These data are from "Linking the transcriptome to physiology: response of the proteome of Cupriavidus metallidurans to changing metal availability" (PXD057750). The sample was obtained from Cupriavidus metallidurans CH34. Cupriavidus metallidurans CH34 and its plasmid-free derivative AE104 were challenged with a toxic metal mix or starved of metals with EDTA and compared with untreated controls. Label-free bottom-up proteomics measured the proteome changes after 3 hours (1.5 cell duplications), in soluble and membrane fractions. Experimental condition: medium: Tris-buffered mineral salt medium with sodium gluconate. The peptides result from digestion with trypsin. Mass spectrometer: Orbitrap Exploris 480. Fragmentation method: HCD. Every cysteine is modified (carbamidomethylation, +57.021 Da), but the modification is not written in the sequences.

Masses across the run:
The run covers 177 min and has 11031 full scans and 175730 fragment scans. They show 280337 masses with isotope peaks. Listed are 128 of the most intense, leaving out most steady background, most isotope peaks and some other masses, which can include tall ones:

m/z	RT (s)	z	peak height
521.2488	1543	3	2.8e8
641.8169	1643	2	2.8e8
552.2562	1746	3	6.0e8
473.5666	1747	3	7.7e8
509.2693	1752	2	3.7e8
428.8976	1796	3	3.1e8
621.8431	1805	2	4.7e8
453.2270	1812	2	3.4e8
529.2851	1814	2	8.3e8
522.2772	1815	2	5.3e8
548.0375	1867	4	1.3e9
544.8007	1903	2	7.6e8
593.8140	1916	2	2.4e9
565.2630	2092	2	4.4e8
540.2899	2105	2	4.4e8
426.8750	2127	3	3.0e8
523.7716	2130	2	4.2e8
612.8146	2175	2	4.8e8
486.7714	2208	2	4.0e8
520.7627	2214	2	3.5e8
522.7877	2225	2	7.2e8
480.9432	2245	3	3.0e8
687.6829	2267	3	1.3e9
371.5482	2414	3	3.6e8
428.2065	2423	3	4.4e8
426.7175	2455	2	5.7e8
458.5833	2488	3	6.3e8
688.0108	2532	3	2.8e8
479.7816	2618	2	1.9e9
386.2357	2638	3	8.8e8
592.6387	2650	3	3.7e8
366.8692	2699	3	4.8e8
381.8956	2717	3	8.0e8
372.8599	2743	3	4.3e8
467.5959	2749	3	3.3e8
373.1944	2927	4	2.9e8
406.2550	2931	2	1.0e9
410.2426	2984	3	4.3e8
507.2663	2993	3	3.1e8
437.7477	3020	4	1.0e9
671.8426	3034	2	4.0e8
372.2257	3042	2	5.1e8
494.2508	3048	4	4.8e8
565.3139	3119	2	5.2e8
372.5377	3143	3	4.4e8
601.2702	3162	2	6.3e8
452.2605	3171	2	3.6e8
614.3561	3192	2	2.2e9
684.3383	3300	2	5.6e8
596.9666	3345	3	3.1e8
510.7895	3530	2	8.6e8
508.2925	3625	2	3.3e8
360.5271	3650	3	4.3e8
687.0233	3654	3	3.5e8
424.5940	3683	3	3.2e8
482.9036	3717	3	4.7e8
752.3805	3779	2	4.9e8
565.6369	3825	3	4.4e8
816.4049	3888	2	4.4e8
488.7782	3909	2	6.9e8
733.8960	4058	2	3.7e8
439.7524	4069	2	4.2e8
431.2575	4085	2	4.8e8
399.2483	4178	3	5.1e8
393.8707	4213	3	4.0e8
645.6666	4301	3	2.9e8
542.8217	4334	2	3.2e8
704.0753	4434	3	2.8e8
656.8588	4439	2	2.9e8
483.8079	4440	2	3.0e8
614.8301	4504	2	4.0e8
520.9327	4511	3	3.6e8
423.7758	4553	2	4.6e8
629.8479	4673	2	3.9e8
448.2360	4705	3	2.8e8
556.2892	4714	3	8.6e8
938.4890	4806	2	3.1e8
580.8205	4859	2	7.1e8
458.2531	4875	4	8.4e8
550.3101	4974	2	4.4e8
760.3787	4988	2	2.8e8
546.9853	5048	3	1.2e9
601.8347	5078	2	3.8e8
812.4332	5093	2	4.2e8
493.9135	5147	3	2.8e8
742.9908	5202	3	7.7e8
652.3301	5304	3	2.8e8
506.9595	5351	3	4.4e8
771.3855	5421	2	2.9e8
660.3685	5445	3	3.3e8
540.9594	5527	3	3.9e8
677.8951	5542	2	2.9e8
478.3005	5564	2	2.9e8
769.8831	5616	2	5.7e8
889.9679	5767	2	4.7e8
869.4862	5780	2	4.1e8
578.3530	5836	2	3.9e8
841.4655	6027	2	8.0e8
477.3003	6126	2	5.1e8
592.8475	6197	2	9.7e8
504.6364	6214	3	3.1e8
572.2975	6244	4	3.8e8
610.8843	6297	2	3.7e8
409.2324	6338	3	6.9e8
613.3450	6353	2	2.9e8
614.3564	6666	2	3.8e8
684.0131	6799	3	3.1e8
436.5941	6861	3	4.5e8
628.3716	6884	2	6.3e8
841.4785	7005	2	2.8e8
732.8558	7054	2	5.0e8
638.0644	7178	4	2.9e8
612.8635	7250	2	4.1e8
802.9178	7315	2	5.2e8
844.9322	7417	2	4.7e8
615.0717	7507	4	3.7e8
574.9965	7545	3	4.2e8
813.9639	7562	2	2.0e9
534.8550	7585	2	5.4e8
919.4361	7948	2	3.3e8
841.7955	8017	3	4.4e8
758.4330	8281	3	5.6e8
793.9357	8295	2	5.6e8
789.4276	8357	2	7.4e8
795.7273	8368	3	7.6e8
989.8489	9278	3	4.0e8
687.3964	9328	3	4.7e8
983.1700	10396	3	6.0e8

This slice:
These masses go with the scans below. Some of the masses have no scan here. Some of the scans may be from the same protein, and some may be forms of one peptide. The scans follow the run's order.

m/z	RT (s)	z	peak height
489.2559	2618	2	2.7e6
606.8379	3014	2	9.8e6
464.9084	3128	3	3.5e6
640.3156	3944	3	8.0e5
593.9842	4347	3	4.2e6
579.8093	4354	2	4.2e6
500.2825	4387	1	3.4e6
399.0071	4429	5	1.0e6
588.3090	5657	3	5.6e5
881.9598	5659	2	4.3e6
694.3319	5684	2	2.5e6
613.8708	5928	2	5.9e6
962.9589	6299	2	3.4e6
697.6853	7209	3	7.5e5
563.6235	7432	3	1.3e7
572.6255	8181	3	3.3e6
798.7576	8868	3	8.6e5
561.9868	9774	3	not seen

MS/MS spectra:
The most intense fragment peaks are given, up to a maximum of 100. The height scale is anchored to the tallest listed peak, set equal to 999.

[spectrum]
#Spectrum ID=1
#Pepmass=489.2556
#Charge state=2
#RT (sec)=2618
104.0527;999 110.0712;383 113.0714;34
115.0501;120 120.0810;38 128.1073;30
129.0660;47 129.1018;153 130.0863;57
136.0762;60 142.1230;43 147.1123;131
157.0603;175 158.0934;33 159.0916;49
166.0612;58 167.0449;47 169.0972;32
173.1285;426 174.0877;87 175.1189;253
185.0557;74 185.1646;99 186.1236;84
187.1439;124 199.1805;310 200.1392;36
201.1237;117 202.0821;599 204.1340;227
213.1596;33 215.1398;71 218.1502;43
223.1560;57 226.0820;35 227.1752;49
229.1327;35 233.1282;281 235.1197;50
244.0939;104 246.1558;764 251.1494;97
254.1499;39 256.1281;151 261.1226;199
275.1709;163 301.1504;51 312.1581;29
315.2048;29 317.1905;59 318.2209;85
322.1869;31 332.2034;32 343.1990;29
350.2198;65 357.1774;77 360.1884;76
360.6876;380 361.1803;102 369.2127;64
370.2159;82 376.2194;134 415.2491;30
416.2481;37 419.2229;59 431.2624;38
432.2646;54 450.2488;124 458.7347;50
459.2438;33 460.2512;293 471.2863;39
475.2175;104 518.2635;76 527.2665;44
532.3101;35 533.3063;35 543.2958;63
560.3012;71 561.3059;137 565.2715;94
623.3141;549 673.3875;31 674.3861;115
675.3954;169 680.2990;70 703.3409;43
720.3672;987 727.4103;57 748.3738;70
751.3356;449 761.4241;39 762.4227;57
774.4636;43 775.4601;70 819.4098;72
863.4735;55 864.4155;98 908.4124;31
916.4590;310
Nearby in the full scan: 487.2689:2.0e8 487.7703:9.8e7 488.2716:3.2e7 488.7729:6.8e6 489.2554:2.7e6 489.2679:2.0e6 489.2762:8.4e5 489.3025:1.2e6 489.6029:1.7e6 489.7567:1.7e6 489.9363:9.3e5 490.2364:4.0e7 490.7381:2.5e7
Annotated peaks: 120.08 [imm F] | 158.09 [y1-NH3+] | 175.12 [y1+] | 199.18 [a2+] | 227.18 [b2+] | 450.25 [y3+] | 565.27 [y4+] | 680.30 [y5+] | 751.34 [y6+] | 864.42 [y7+]
Possible identities:
#1 IIADDFQR (confidence 90%)
Source protein: Glutamyl-tRNA(Gln) amidotransferase subunit A (gatA, Q1LSE1)
Likely interfering peptide: AGMPYVDAR, 2+, precursor 490.24. Ions: 129.07 [b2+] | 246.16 [y2+] | 361.18 [y3+] | 460.25 [y4+] | 623.31 [y5+] | 720.37 [y6+]

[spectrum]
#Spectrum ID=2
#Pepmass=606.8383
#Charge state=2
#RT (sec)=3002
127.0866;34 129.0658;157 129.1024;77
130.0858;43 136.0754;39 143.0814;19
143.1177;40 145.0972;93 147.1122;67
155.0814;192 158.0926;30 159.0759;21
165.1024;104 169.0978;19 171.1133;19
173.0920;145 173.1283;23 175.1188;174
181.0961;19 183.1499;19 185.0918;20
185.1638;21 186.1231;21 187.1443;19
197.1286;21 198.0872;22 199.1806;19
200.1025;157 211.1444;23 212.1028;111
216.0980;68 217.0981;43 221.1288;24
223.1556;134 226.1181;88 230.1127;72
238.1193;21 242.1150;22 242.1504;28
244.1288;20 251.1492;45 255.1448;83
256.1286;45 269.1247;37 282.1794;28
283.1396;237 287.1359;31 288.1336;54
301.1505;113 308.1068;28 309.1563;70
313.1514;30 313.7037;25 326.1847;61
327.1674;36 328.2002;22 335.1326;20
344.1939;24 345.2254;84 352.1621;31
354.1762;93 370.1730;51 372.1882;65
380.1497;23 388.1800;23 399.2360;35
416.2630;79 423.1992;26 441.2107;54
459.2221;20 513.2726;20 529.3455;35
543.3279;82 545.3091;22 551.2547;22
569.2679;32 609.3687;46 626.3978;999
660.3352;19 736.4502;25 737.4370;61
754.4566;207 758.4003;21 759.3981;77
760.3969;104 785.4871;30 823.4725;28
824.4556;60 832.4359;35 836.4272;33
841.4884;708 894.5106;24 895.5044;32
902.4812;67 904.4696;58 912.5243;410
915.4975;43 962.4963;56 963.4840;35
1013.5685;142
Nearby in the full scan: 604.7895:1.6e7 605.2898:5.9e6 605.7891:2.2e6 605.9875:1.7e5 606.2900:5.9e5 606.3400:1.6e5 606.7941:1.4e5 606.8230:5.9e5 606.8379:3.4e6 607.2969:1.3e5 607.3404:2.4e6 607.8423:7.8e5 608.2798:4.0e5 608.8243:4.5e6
Annotated peaks: 129.07 [b2+] | 143.12 [int(GL-CO)] | 145.10 [int(AT-CO)] | 155.08 [int(AT-H2O)] | 158.09 [y1-NH3+] | 159.08 [int(AS)] | 171.11 [int(GL)] | 173.09 [int(AT)] | 175.12 [y1+] | 183.15 [int(PL-CO)] | 198.09 [int(SQ-H2O)] | 200.10 [b3+] | 211.14 [int(PL)] | 212.10 [int(GAT-H2O)] | 216.10 [int(SQ)] | 226.12 [int(QP)] | 230.11 [int(GAT)] | 242.15 [int(LAG)] | 244.13 [int(ATA)] | 269.12 [int(ASQ-H2O)] | 282.18 [int(PLA)] | 283.14 [b4-H2O+] | 287.14 [int(ASQ)] | 301.15 [b4+] | 313.15 [int(SQP)] | 313.70 [y6++] | 328.20 [y3-NH3+] | 344.19 [a5+] | 345.23 [y3+] | 354.18 [b5-H2O+] | 372.19 [b5+] | 388.18 [int(TASQ)] | 399.24 [y4-NH3+] | 416.26 [y4+] | 441.21 [b6-H2O+] | 459.22 [b6+] | 529.35 [y5+] | 569.27 [b7-H2O+] | 609.37 [y6-NH3+] | 626.40 [y6+] | 737.44 [y7-NH3+] | 754.46 [y7+] | 823.47 [y8-H2O+] | 824.46 [y8-NH3+] | 841.49 [y8+] | 894.51 [y9-H2O+] | 895.50 [y9-NH3+] | 912.52 [y9+] | 1013.57 [y10+]
Possible identities:
#1 AGATASQPLAGLR (confidence 99%)
Source protein: Glutamyl-tRNA(Gln) amidotransferase subunit A (gatA, Q1LSE1)

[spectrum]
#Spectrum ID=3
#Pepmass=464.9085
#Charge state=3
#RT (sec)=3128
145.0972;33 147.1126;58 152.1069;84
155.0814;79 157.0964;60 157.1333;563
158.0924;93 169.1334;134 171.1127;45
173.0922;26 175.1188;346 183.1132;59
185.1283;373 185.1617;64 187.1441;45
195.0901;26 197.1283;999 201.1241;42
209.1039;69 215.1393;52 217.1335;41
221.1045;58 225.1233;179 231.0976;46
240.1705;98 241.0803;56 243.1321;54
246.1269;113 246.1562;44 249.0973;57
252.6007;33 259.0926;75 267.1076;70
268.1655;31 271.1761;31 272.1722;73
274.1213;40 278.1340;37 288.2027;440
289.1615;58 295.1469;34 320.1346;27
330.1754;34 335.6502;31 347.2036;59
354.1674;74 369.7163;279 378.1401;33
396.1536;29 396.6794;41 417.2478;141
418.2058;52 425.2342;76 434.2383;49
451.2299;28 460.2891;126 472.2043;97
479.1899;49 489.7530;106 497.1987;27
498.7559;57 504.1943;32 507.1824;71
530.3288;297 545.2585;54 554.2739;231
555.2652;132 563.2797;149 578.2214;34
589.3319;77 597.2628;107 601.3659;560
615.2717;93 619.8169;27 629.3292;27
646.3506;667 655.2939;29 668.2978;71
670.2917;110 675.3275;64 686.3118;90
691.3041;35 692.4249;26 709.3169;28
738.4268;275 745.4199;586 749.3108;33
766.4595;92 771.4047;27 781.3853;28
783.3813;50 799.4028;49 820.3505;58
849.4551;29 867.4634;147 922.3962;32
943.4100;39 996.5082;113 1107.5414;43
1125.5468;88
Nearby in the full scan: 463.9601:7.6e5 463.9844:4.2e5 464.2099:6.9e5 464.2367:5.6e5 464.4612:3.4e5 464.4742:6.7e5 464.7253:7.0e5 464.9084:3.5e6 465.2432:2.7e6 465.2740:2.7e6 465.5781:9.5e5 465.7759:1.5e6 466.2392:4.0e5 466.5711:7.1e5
Annotated peaks: none made
Possible identities: none found
Seems to contain ions of: EVRDDALICIDHEGGR, 4+, precursor 464.47. Ions: 175.12 [y1+] | 289.16 [y3+] | 418.21 [y4+] | 555.27 [y5+] | 615.27 [b5+] | 670.29 [y6+] | 686.31 [b6+] | 943.41 [y8+]

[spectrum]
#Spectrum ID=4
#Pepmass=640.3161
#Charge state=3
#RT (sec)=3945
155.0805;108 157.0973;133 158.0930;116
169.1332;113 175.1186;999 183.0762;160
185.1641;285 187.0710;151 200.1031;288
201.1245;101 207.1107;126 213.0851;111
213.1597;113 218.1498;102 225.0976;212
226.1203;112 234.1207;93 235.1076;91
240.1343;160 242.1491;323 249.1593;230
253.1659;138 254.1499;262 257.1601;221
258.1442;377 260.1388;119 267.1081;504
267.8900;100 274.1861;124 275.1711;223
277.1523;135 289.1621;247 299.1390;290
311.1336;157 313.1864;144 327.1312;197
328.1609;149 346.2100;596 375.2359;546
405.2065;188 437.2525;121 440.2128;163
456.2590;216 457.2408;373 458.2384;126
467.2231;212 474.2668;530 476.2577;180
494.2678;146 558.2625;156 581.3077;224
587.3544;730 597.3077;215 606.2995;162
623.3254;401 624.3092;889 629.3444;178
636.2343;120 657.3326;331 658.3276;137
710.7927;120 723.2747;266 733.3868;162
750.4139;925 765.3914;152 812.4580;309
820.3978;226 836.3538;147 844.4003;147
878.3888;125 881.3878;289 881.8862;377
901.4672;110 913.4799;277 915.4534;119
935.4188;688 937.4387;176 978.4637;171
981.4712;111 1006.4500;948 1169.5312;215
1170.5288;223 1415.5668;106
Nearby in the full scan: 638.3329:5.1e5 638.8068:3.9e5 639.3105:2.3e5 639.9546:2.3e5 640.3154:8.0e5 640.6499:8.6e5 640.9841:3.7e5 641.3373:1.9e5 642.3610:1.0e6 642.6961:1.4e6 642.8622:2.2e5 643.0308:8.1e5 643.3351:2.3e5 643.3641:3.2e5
Annotated peaks: 185.16 [a2+] | 213.16 [b2+] | 257.16 [y2-H2O+] | 258.14 [y2-NH3+] | 275.17 [y2+] | 313.19 [int(LQA)] | 328.16 [int(QAQ)] | 346.21 [y3+] | 437.25 [b4+] | 456.26 [y4-H2O+] | 457.24 [y7++] | 474.27 [y4+] | 476.26 [b5-H2O+] | 494.27 [b5+] | 587.35 [y5+] | 629.34 [a6+] | 657.33 [b6+] | 733.39 [y6-NH3+] | 750.41 [y6+] | 820.40 [b7+] | 878.39 [b15-NH3++] | 913.48 [y7+] | 935.42 [b8+] | 978.46 [a9+] | 1006.45 [b9+] | 1169.53 [b10+] | 1170.53 [b10+ M+1]
Possible identities:
#1 VLSHGYYDAYYLQAQK (confidence 99%)
Source protein: Glutamyl-tRNA(Gln) amidotransferase subunit A (gatA, Q1LSE1)

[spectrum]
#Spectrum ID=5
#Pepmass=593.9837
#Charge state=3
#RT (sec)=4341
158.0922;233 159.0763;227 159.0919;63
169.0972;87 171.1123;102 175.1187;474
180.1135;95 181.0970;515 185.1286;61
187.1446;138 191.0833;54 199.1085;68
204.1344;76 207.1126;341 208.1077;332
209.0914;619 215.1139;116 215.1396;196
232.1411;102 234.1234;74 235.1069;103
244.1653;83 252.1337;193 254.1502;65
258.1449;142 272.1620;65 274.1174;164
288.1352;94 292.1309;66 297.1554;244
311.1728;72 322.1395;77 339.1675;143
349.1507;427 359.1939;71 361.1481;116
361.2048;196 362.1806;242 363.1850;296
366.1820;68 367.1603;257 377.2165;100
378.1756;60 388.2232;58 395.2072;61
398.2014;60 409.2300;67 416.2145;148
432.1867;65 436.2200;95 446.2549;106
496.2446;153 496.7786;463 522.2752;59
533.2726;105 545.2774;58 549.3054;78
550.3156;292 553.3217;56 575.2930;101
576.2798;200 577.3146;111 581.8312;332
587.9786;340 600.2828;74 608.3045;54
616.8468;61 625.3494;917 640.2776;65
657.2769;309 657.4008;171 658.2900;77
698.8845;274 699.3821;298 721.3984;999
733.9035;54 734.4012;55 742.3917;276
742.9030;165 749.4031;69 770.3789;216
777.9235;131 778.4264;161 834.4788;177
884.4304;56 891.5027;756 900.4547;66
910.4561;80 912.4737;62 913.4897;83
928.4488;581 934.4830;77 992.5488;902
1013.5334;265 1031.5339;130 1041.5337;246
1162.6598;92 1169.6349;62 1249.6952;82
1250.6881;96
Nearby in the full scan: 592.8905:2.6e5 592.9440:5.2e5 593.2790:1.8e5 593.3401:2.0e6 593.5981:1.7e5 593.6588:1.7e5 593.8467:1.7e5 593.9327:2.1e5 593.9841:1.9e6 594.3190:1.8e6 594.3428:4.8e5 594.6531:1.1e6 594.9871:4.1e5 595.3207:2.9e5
Annotated peaks: 158.09 [y1-NH3+] | 159.08 [int(AS)] | 169.10 [int(PA)] | 171.11 [int(GI)] | 175.12 [y1+] | 181.10 [int(PT-H2O)] | 187.14 [int(IT-CO)] | 199.11 [int(PT)] | 207.11 [int(SF-CO)] | 208.11 [b2-H2O+] | 209.09 [b2-NH3+] | 215.11 [y2-NH3+] | 215.14 [int(IT)] | 232.14 [y2+] | 235.11 [int(SF)] | 254.15 [int(GIT-H2O)] | 258.14 [int(SGI)] | 272.16 [int(GIT)] | 274.12 [int(FSG-H2O)] | 292.13 [int(FSG)] | 297.16 [b3+] | 322.14 [int(SFS)] | 359.19 [int(SGIT)] | 361.20 [y6++] | 366.18 [b4-H2O+] | 367.16 [b4-NH3+] | 378.18 [y3-NH3+] | 395.21 [y3+] | 409.23 [y7-NH3++] | 446.25 [y8++] | 496.24 [y4+] | 496.78 [y9++] | 553.32 [y10++] | 575.29 [y5-H2O+] | 576.28 [y5-NH3+] | 581.83 [y11++] | 587.98 [p-H2O+++] | 600.28 [b6-H2O+] | 625.35 [y12++] | 658.29 [b7-NH3+] | 698.88 [y13++] | 699.38 [y13++ M+1] | 721.40 [y6+] | 742.39 [y14++] | 770.38 [b8-H2O+] | 777.92 [y15++] | 778.43 [y15++ M+1] | 834.48 [y7+] | 891.50 [y8+] | 928.45 [b10-H2O+] | 992.55 [y9+] | 1041.53 [b11-H2O+] | 1162.66 [y11+] | 1169.63 [b12-H2O+] | 1249.70 [y12+] | 1250.69 [y12+ M+1]
Possible identities:
#1 QPASFSGITGIKPTYGR (confidence 99%)
Source protein: Glutamyl-tRNA(Gln) amidotransferase subunit A (gatA, Q1LSE1)

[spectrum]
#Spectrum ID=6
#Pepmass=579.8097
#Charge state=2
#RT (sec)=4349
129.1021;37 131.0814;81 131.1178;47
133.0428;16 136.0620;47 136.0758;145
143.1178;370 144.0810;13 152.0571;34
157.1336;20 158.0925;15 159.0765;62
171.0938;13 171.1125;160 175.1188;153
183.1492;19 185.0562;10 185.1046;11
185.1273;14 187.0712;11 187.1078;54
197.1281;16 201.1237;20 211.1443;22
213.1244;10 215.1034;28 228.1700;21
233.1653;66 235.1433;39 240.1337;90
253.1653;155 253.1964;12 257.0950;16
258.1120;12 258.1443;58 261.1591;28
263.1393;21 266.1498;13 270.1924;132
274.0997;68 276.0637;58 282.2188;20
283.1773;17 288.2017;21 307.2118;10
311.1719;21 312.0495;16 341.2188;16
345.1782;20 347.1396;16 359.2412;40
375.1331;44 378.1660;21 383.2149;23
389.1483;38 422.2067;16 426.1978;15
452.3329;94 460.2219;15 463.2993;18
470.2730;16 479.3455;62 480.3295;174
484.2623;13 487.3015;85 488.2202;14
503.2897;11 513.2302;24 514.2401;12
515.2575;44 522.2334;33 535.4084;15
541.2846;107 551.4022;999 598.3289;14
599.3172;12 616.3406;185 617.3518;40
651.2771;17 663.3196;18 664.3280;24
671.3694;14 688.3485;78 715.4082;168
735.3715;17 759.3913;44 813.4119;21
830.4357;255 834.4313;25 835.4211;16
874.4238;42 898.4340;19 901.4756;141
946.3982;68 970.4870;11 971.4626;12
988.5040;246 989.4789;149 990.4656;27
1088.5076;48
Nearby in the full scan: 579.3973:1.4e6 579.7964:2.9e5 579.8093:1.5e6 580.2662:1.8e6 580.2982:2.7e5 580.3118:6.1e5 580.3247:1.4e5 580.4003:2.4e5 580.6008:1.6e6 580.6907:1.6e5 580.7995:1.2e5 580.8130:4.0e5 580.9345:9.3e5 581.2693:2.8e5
Annotated peaks: 143.12 [a2+] | 158.09 [y1-NH3+] | 171.11 [b2+] | 175.12 [y1+] | 240.13 [b3-H2O+] | 258.14 [b3+] | 270.19 [y2-H2O+] | 288.20 [y2+] | 311.17 [b4-H2O+] | 359.24 [y3+] | 426.20 [b5-H2O+] | 470.27 [y4-NH3+] | 487.30 [y4+] | 598.33 [y5-H2O+] | 599.32 [y5-NH3+] | 616.34 [y5+] | 715.41 [y6+] | 813.41 [y7-NH3+] | 830.44 [y7+] | 901.48 [y8+] | 970.49 [y9-H2O+] | 988.50 [y9+]
Possible identities:
#1 GLSADVEQALR (confidence 99%)
Source protein: Glutamyl-tRNA(Gln) amidotransferase subunit A (gatA, Q1LSE1)
Likely interfering peptide: IFYALEAM(+15.99)GK, 2+, precursor 579.80. Ions: 261.16 [b2+] | 422.21 [y4+] | 664.33 [y6+] | 735.37 [y7+] | 898.43 [y8+]

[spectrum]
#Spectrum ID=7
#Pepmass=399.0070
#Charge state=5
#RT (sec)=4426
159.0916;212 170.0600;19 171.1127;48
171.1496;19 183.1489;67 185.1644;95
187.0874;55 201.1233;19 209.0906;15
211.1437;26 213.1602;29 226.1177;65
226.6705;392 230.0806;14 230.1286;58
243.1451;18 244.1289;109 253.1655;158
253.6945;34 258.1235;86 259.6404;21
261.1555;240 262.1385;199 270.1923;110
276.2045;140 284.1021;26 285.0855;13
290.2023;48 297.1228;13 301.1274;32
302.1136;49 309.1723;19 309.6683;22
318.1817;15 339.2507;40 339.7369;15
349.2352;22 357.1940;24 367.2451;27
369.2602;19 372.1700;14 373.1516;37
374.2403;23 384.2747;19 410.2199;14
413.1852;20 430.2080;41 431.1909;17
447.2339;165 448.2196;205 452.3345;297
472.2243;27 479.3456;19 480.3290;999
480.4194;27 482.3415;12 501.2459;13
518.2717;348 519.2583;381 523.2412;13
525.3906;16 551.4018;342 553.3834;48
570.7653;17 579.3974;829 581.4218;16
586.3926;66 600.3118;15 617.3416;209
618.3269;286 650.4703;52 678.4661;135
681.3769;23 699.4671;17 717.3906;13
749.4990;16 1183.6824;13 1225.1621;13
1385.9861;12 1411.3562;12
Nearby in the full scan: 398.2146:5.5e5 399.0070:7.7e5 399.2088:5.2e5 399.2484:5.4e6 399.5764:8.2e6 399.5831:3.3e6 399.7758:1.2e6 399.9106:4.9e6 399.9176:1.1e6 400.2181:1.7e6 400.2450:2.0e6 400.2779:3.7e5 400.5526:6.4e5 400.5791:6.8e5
Annotated peaks: none made
Possible identities: unidentified
Seems to contain ions of: LRPIVVAWNK, 3+, precursor 399.25. Ions: 261.16 [y2+] | 270.19 [b2+] | 367.25 [b3+] | 447.23 [y3+] | 480.33 [b4+] | 518.27 [y4+] | 579.40 [b5+] | 617.34 [y5+] | 678.47 [b6+] | 749.50 [b7+]

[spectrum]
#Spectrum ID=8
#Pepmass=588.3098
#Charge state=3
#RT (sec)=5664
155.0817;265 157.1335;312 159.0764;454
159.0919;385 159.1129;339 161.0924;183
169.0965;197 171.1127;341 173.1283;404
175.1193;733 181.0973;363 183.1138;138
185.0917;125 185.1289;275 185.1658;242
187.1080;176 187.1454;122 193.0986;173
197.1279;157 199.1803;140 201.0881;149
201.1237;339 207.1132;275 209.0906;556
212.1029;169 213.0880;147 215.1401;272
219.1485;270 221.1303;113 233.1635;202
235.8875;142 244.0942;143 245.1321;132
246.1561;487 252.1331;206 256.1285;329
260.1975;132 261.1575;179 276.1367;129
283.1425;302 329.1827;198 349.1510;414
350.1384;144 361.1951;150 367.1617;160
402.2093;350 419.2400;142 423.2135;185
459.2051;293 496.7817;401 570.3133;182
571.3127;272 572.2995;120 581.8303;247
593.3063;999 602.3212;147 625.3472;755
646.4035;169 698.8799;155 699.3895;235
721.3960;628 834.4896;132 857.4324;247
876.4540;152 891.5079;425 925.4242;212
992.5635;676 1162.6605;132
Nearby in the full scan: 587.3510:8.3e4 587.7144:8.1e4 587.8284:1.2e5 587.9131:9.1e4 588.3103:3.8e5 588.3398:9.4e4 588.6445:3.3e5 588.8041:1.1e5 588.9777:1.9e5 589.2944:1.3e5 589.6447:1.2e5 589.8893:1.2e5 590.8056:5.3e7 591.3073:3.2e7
Compared with scan 5, this peptide measures about 17.02 Da lighter. Recurring here: scan 5's y7+, y8+, y9+, y9++, y11+, y11++, y12++ and y13++.
Annotated peaks: 175.12 [y1+] | 181.10 [a2+] | 209.09 [b2+] | 252.13 [a3+] | 256.13 [int(PAS)] | 329.18 [int(GITG)] | 349.15 [b4-H2O+] | 350.14 [b4-NH3+] | 367.16 [b4+] | 496.78 [y9++] | 581.83 [y11++] | 593.31 [y5+] | 625.35 [y12++] | 698.88 [y13++] | 721.40 [y6+] | 834.49 [y7+] | 891.51 [y8+] | 992.56 [y9+] | 1162.66 [y11+]
Possible identities:
#1 (-17.03)-QPASFSGITGIKPTYGR (confidence 99%)
Source protein: Glutamyl-tRNA(Gln) amidotransferase subunit A (gatA, Q1LSE1)

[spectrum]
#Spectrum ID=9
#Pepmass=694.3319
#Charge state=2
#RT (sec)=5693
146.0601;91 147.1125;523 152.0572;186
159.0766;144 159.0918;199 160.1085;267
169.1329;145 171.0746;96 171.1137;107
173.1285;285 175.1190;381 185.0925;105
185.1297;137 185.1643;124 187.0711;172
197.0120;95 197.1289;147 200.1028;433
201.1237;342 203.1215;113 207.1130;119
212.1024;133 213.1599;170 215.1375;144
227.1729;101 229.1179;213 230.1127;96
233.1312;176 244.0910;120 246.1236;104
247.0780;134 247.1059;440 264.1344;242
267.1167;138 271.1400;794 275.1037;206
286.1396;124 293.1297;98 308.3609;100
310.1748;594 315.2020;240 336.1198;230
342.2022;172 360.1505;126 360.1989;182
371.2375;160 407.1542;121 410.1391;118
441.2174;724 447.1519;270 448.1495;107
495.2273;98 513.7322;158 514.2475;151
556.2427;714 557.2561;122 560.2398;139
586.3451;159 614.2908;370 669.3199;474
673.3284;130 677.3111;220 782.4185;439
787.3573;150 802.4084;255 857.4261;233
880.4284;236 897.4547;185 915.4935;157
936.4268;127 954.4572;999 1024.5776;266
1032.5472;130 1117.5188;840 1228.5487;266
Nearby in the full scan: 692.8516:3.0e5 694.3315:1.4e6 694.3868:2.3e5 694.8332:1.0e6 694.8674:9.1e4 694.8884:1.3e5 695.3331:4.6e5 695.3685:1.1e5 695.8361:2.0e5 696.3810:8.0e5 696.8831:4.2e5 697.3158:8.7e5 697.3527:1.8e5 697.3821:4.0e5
Annotated peaks: 147.11 [y1+] | 200.10 [int(AQ)] | 201.12 [int(DL-CO)] | 227.17 [int(LL)] | 229.12 [int(DL)] | 271.14 [b3+] | 286.14 [int(GDL)] | 310.17 [y2+] | 336.12 [int(YGD)] | 342.20 [int(DLL)] | 410.14 [int(DMY)] | 441.22 [y3+] | 556.24 [y4+] | 614.29 [y10-H2O++] | 669.32 [y5+] | 782.42 [y6+] | 954.46 [y8+] | 1117.52 [y9+] | 1228.55 [y10-NH3+]
Possible identities:
#1 AAQYGDLLDMYK (confidence 99%)
Source protein: Glutamyl-tRNA(Gln) amidotransferase subunit A (gatA, Q1LSE1)

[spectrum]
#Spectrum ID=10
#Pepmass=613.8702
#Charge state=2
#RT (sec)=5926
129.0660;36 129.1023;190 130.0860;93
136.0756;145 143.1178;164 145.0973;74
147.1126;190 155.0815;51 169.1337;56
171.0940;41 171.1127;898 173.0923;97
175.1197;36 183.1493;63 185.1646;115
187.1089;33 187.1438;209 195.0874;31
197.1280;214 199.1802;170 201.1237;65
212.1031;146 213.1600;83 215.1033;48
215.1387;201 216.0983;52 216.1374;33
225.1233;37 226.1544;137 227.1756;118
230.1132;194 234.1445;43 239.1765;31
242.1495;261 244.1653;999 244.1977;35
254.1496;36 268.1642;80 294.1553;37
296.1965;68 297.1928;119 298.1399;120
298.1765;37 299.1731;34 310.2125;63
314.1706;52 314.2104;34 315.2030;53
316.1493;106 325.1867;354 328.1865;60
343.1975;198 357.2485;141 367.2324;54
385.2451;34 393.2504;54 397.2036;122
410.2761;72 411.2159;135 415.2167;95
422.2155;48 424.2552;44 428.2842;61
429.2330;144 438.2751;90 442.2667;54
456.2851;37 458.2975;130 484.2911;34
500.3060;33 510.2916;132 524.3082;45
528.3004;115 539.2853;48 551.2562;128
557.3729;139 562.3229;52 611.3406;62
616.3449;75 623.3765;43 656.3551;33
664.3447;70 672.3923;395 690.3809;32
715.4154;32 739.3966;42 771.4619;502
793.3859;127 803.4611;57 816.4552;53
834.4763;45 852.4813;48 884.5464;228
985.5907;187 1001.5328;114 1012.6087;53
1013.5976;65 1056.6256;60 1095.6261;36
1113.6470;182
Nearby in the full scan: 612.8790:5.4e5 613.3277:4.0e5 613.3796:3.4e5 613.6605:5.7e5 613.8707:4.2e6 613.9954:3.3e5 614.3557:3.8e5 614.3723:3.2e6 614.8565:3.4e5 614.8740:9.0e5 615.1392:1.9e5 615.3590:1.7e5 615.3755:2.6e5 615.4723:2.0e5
Annotated peaks: 129.07 [int(GA)] | 129.10 [y1-H2O+] | 130.09 [y1-NH3+] | 143.12 [a2+] | 145.10 [int(AT-CO)] | 147.11 [y1+] | 155.08 [int(AT-H2O)] | 171.11 [b2+] | 173.09 [int(AT)] | 185.16 [int(LV-CO)] | 187.11 [int(VD-CO)] | 187.14 [int(TL-CO)] | 197.13 [int(TL-H2O)] | 201.12 [int(VT)] | 212.10 [int(GAT-H2O)] | 213.16 [int(LV)] | 215.10 [int(VD)] | 215.14 [int(TL)] | 226.15 [y2-H2O+] | 230.11 [int(GAT)] | 242.15 [b3+] | 244.17 [y2+] | 298.14 [int(DVT-H2O)] | 314.17 [int(VDV)] | 315.20 [a4+] | 316.15 [int(DVT)] | 325.19 [b4-H2O+] | 328.19 [y6-NH3++] | 343.20 [b4+] | 357.25 [y3+] | 385.25 [int(ATLV)] | 415.22 [int(VDVT)] | 428.28 [a5+] | 429.23 [int(TLVD)] | 438.28 [b5-H2O+] | 456.29 [b5+] | 458.30 [y4+] | 484.29 [y9-H2O++] | 672.39 [y6+] | 771.46 [y7+] | 852.48 [b9-H2O+] | 884.55 [y8+] | 985.59 [y9+] | 1056.63 [y10+] | 1113.65 [y11+]
Possible identities:
#1 LGATLVDVTLPK (confidence 99%)
Source protein: Glutamyl-tRNA(Gln) amidotransferase subunit A (gatA, Q1LSE1)

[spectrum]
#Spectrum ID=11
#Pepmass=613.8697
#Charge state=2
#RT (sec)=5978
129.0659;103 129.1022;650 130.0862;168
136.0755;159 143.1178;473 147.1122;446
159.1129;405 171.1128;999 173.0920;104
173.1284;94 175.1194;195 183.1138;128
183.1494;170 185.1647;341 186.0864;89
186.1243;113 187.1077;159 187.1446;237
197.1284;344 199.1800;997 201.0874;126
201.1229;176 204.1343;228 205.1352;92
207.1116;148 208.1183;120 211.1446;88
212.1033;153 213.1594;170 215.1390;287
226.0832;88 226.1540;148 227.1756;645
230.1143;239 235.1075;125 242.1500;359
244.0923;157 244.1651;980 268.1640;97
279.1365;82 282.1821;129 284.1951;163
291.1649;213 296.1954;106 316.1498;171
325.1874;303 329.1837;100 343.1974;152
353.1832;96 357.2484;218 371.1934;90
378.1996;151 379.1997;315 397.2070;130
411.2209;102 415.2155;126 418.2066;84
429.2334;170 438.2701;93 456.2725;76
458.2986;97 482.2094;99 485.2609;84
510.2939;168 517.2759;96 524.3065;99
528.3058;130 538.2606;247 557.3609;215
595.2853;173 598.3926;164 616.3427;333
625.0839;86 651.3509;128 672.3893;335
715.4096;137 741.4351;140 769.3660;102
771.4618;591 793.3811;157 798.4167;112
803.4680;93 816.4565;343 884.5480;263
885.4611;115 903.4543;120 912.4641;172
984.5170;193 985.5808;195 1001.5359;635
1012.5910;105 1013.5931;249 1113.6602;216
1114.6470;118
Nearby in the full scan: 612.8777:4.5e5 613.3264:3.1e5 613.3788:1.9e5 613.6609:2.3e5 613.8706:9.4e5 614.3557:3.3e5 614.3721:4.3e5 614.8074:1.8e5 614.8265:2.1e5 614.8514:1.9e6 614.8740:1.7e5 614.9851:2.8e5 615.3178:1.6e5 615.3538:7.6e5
The same precursor as scan 10. Recurring here: that scan's y2+, y3+, y4+, y6+, y7+, y8+, y9+ and y11+.
Annotated peaks: 129.10 [y1-H2O+] | 130.09 [y1-NH3+] | 143.12 [a2+] | 147.11 [y1+] | 171.11 [b2+] | 212.10 [int(GAT-H2O)] | 226.15 [y2-H2O+] | 230.11 [int(GAT)] | 242.15 [b3+] | 244.17 [y2+] | 316.15 [int(DVT)] | 325.19 [b4-H2O+] | 343.20 [b4+] | 357.25 [y3+] | 415.22 [int(VDVT)] | 429.23 [int(TLVD)] | 438.27 [b5-H2O+] | 458.30 [y4+] | 557.36 [y5+] | 672.39 [y6+] | 771.46 [y7+] | 884.55 [y8+] | 985.58 [y9+] | 1113.66 [y11+]
Possible identities:
#1 LGATLVDVTLPK (confidence 99%)
Source protein: Glutamyl-tRNA(Gln) amidotransferase subunit A (gatA, Q1LSE1)

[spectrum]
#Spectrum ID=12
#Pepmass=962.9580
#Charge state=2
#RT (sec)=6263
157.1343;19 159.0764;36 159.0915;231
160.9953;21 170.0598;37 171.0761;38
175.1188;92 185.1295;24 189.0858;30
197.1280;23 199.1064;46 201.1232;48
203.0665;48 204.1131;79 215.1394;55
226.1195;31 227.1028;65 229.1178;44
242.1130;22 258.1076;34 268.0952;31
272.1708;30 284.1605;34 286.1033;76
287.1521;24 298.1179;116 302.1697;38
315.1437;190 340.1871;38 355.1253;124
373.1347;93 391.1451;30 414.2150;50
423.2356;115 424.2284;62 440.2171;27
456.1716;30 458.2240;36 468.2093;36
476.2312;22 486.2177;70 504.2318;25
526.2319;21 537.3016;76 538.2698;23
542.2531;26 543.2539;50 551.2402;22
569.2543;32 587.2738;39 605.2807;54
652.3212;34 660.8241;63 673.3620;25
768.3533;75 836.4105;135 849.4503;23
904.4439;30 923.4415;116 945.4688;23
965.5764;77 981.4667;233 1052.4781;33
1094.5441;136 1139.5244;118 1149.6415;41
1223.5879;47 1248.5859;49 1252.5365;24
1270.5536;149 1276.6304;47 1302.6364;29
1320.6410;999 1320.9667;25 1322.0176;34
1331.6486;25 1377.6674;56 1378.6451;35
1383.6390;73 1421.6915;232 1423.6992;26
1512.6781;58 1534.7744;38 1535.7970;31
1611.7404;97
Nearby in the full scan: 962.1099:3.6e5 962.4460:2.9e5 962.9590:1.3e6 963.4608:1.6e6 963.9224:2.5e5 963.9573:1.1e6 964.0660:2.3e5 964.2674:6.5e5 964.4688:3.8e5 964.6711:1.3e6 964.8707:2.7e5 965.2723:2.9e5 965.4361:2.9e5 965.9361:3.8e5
Annotated peaks: 171.08 [int(ST-H2O)] | 175.12 [y1+] | 189.09 [int(ST)] | 197.13 [int(LT-H2O)] | 199.11 [int(TP)] | 201.12 [int(SL)] | 203.07 [b2+] | 215.14 [int(LT)] | 227.10 [int(PE)] | 284.16 [int(TSL-H2O)] | 286.10 [b3-H2O+] | 302.17 [int(TSL)] | 340.19 [int(PEL)] | 373.13 [b4-H2O+] | 391.15 [b4+] | 423.24 [y3+] | 486.22 [b5-H2O+] | 504.23 [b5+] | 538.27 [y4+] | 587.27 [b6-H2O+] | 605.28 [b6+] | 652.32 [y12-NH3++] | 660.82 [y12++] | 768.35 [y6+] | 981.47 [y9+] | 1094.54 [y10+] | 1223.59 [y11+] | 1302.64 [y12-H2O+] | 1320.64 [y12+] | 1421.69 [y13+] | 1534.77 [y14+]
Possible identities:
#1 DSTSLTPELGGVTEDFTR (confidence 99%)
Source protein: Glutamyl-tRNA(Gln) amidotransferase subunit A (gatA, Q1LSE1)
Likely interfering peptide: WQVEIMSESPSDLGGYK, 2+, precursor 963.45. Ions: 315.14 [b2+] | 414.22 [b3+] | 537.30 [y5+] | 543.25 [b4+] | 836.41 [y8+] | 923.44 [y9+] | 1139.52 [y11+] | 1383.64 [y13+]

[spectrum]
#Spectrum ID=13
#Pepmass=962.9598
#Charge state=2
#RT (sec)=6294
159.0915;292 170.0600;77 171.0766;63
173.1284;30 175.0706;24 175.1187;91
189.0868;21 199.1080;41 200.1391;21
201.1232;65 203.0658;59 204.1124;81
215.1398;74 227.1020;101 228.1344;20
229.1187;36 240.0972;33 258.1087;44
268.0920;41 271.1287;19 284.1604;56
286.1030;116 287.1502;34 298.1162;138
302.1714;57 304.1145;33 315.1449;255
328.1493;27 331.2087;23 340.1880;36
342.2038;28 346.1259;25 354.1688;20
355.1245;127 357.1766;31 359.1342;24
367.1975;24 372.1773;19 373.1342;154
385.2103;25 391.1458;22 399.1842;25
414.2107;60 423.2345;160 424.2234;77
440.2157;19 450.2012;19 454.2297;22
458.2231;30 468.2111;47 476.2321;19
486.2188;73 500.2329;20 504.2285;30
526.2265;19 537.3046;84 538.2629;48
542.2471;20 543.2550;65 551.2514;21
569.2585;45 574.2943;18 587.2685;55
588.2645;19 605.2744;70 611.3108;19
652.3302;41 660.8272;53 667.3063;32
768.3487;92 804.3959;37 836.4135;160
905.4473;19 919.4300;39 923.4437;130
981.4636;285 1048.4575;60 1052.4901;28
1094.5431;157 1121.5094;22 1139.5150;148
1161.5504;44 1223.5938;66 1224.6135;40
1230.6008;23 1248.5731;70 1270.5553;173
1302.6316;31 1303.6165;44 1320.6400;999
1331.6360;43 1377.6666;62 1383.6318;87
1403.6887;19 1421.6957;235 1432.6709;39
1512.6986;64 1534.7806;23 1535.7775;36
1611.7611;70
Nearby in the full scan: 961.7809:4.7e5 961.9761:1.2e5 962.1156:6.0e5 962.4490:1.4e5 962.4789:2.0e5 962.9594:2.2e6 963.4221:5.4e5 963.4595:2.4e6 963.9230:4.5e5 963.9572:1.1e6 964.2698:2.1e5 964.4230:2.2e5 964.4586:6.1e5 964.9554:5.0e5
The same precursor as scan 12. Recurring here: that scan's y6+, y9+, y10+, y11+, y12+, y12++, y13+ and y14+.
Annotated peaks: 171.08 [int(ST-H2O)] | 173.13 [int(SL-CO)] | 175.07 [a2+] | 175.12 [y1+] | 189.09 [int(ST)] | 199.11 [int(TP)] | 201.12 [int(SL)] | 203.07 [b2+] | 215.14 [int(LT)] | 227.10 [int(PE)] | 228.13 [int(LGG)] | 284.16 [int(TSL-H2O)] | 286.10 [b3-H2O+] | 302.17 [int(TSL)] | 304.11 [b3+] | 328.15 [int(TPE)] | 340.19 [int(PEL)] | 346.13 [int(TED)] | 357.18 [int(ELGG)] | 373.13 [b4-H2O+] | 391.15 [b4+] | 423.23 [y3+] | 454.23 [int(PELGG)] | 476.23 [a5+] | 486.22 [b5-H2O+] | 504.23 [b5+] | 538.26 [y4+] | 587.27 [b6-H2O+] | 605.27 [b6+] | 660.83 [y12++] | 667.31 [y5+] | 768.35 [y6+] | 905.45 [y17++] | 981.46 [y9+] | 1094.54 [y10+] | 1223.59 [y11+] | 1302.63 [y12-H2O+] | 1303.62 [y12-NH3+] | 1320.64 [y12+] | 1403.69 [y13-H2O+] | 1421.70 [y13+] | 1534.78 [y14+] | 1535.78 [y14+ M+1]
Possible identities:
#1 DSTSLTPELGGVTEDFTR (confidence 99%)
Source protein: Glutamyl-tRNA(Gln) amidotransferase subunit A (gatA, Q1LSE1)
Likely interfering peptide: WDGATM(+15.99)SLEDMVNEGVR, 2+, precursor 963.42. Ions: 331.21 [y3+] | 359.13 [b3+] | 574.29 [y5+] | 919.43 [y8+] | 1161.55 [y10+]

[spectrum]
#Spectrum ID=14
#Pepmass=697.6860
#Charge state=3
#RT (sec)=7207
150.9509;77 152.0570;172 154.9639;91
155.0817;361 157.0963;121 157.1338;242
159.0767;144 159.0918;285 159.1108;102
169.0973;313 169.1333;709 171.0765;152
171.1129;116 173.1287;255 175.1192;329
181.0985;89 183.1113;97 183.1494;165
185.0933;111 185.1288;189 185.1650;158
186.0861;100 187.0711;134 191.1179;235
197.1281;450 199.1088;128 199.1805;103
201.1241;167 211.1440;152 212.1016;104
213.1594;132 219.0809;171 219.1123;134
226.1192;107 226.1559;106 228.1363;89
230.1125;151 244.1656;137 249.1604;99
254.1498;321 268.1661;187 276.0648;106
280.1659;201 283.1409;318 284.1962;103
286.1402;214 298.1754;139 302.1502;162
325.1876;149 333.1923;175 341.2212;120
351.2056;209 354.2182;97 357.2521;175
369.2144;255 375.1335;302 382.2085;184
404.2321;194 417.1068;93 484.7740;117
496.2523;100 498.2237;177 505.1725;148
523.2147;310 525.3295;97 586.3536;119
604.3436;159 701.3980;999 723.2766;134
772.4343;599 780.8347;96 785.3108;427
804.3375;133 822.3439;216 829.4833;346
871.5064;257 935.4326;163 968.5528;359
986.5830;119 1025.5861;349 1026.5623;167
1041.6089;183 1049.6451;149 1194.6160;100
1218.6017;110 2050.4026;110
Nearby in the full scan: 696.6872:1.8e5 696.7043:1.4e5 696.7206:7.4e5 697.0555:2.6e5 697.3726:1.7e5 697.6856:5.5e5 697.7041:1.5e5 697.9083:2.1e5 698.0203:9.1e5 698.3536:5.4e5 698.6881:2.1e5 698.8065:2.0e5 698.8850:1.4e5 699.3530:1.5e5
Annotated peaks: 159.09 [imm W] | 191.12 [a2+] | 219.11 [b2+] | 254.15 [int(GPV)] | 268.17 [int(PVA)] | 280.17 [int(PTV-H2O)] | 298.18 [int(PTV)] | 302.15 [b3-H2O+] | 325.19 [int(GPVA)] | 333.19 [y2+] | 351.21 [y6++] | 369.21 [int(VAPT)] | 375.13 [int(CDV)] | 404.23 [y3+] | 484.77 [y9++] | 505.17 [int(TQCD)] | 604.34 [y5+] | 701.40 [y6+] | 723.28 [b6+] | 772.43 [y7+] | 804.34 [b7-H2O+] | 822.34 [b7+] | 871.51 [y8+] | 935.43 [b8+] | 968.55 [y9+] | 1025.59 [y10+]
Possible identities:
#1 AFTQCDVIMGPVAPTVAWK (confidence 99%)
Source protein: Glutamyl-tRNA(Gln) amidotransferase subunit A (gatA, Q1LSE1)

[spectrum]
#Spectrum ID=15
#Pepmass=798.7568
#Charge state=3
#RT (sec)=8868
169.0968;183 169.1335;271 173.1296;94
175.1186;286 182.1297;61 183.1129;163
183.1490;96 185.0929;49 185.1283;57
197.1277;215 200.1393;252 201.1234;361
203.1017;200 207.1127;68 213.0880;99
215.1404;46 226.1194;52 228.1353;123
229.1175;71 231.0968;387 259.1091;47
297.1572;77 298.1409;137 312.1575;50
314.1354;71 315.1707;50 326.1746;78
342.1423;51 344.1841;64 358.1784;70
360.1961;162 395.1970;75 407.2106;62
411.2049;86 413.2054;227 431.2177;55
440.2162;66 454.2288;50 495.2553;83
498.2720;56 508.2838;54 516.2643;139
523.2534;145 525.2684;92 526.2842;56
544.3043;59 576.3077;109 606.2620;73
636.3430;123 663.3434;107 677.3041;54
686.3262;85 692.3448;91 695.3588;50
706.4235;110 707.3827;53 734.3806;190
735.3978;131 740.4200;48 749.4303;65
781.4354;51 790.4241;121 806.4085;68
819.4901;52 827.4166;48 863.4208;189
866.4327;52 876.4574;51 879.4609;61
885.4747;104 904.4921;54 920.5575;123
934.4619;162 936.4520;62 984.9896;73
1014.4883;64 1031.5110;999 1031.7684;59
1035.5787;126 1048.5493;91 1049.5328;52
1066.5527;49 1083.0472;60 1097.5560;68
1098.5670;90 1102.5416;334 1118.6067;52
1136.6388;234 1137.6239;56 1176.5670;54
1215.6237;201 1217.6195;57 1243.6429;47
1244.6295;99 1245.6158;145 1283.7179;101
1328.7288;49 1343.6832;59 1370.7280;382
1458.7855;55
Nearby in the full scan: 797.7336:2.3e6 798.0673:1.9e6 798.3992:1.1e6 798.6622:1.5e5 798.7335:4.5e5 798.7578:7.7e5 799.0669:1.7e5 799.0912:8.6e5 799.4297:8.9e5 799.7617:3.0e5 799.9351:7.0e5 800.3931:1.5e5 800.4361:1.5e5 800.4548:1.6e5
Annotated peaks: 175.12 [y1+] | 203.10 [a2+] | 213.09 [b2-H2O+] | 231.10 [b2+] | 298.14 [int(PAE)] | 326.17 [b3-H2O+] | 344.18 [b3+] | 413.21 [b4-H2O+] | 431.22 [b4+] | 440.22 [int(YYI)] | 516.26 [y10++] | 523.25 [int(PVYY)] | 526.28 [b5-H2O+] | 544.30 [b5+] | 576.31 [y5+] | 636.34 [int(PVYYI)] | 663.34 [y6+] | 734.38 [y7+] | 740.42 [b7+] | 863.42 [y8+] | 885.47 [b8-H2O+] | 934.46 [y9+] | 1014.49 [y10-NH3+] | 1031.51 [y10+] | 1048.55 [b9-H2O+] | 1066.55 [b9+] | 1102.54 [y11+] | 1215.62 [y12+] | 1328.73 [y13+]
Possible identities:
#1 TELSIPVYYIIAPAEASSNLSR (confidence 99%)
Source protein: Glutamyl-tRNA(Gln) amidotransferase subunit A (gatA, Q1LSE1)
Likely interfering peptide: QVSFTDTIFIIGTR, 2+, precursor 799.43. Ions: 228.14 [b2+] | 706.42 [y6+] | 920.56 [y8+] | 1035.58 [y9+] | 1136.64 [y10+] | 1370.73 [y12+]

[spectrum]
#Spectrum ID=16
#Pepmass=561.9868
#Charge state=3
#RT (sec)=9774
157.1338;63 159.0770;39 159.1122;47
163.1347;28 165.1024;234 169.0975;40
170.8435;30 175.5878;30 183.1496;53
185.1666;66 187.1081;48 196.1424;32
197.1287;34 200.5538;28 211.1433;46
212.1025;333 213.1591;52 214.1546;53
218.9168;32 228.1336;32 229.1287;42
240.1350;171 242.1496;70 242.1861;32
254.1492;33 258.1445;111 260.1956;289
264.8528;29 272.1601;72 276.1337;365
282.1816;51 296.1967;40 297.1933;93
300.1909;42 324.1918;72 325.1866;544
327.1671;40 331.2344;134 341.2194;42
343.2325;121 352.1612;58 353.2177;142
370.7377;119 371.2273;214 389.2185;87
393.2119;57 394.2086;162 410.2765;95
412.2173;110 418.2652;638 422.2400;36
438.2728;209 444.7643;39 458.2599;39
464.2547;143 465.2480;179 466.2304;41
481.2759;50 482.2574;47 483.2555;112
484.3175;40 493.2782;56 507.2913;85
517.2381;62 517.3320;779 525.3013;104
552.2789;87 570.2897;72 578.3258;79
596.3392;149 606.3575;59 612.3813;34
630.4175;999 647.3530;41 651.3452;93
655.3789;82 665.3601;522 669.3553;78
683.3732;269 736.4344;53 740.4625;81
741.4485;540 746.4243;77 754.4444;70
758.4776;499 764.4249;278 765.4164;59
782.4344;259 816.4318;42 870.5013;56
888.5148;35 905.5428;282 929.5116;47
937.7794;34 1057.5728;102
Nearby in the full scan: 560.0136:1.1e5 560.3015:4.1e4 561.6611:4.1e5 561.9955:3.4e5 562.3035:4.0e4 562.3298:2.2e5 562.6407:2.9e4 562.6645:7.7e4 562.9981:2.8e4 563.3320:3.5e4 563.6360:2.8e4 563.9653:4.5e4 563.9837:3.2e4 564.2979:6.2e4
Annotated peaks: 240.14 [b3-H2O+] | 242.19 [y2-H2O+] | 258.14 [b3+] | 260.20 [y2+] | 343.23 [a4+] | 353.22 [b4-H2O+] | 371.23 [b4+] | 418.27 [y4+] | 669.36 [b12++] | 764.42 [y13++]
Possible identities:
#1 VGTLKRYGLDYASLK (confidence 90%)
Source protein: L-carnitine dehydratase/bile acid-inducible protein F (Rmet_5109, Q1LD08)

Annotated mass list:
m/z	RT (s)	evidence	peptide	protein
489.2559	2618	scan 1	IIADDFQR	gatA
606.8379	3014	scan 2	AGATASQPLAGLR	gatA
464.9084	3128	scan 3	unassigned	-
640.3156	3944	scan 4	VLSHGYYDAYYLQAQK	gatA
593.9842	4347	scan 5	QPASFSGITGIKPTYGR	gatA
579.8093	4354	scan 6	GLSADVEQALR	gatA
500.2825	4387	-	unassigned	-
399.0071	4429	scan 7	unassigned	-
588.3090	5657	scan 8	(-17.03)-QPASFSGITGIKPTYGR	gatA
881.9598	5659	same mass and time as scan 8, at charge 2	(-17.03)-QPASFSGITGIKPTYGR	gatA
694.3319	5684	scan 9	AAQYGDLLDMYK	gatA
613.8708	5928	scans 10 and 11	LGATLVDVTLPK	gatA
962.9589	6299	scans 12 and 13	DSTSLTPELGGVTEDFTR	gatA
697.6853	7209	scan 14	AFTQCDVIMGPVAPTVAWK	gatA
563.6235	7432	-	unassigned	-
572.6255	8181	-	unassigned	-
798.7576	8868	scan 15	TELSIPVYYIIAPAEASSNLSR	gatA
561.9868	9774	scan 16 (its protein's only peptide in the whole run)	VGTLKRYGLDYASLK	L-carnitine dehydratase/bile acid-inducible protein F (Q1LD08) (rests on one peptide)

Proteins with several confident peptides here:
- Scans 1, 2, 4, 5, 6, 8, 9, 10, 11, 12, 13, 14 and 15: 10 peptides of Glutamyl-tRNA(Gln) amidotransferase subunit A (gatA, Q1LSE1). These scans cover residues 182-198, 238-255, 262-274, 285-295, 304-337, 347-358, 379-394 and 398-424 of its 499 residues.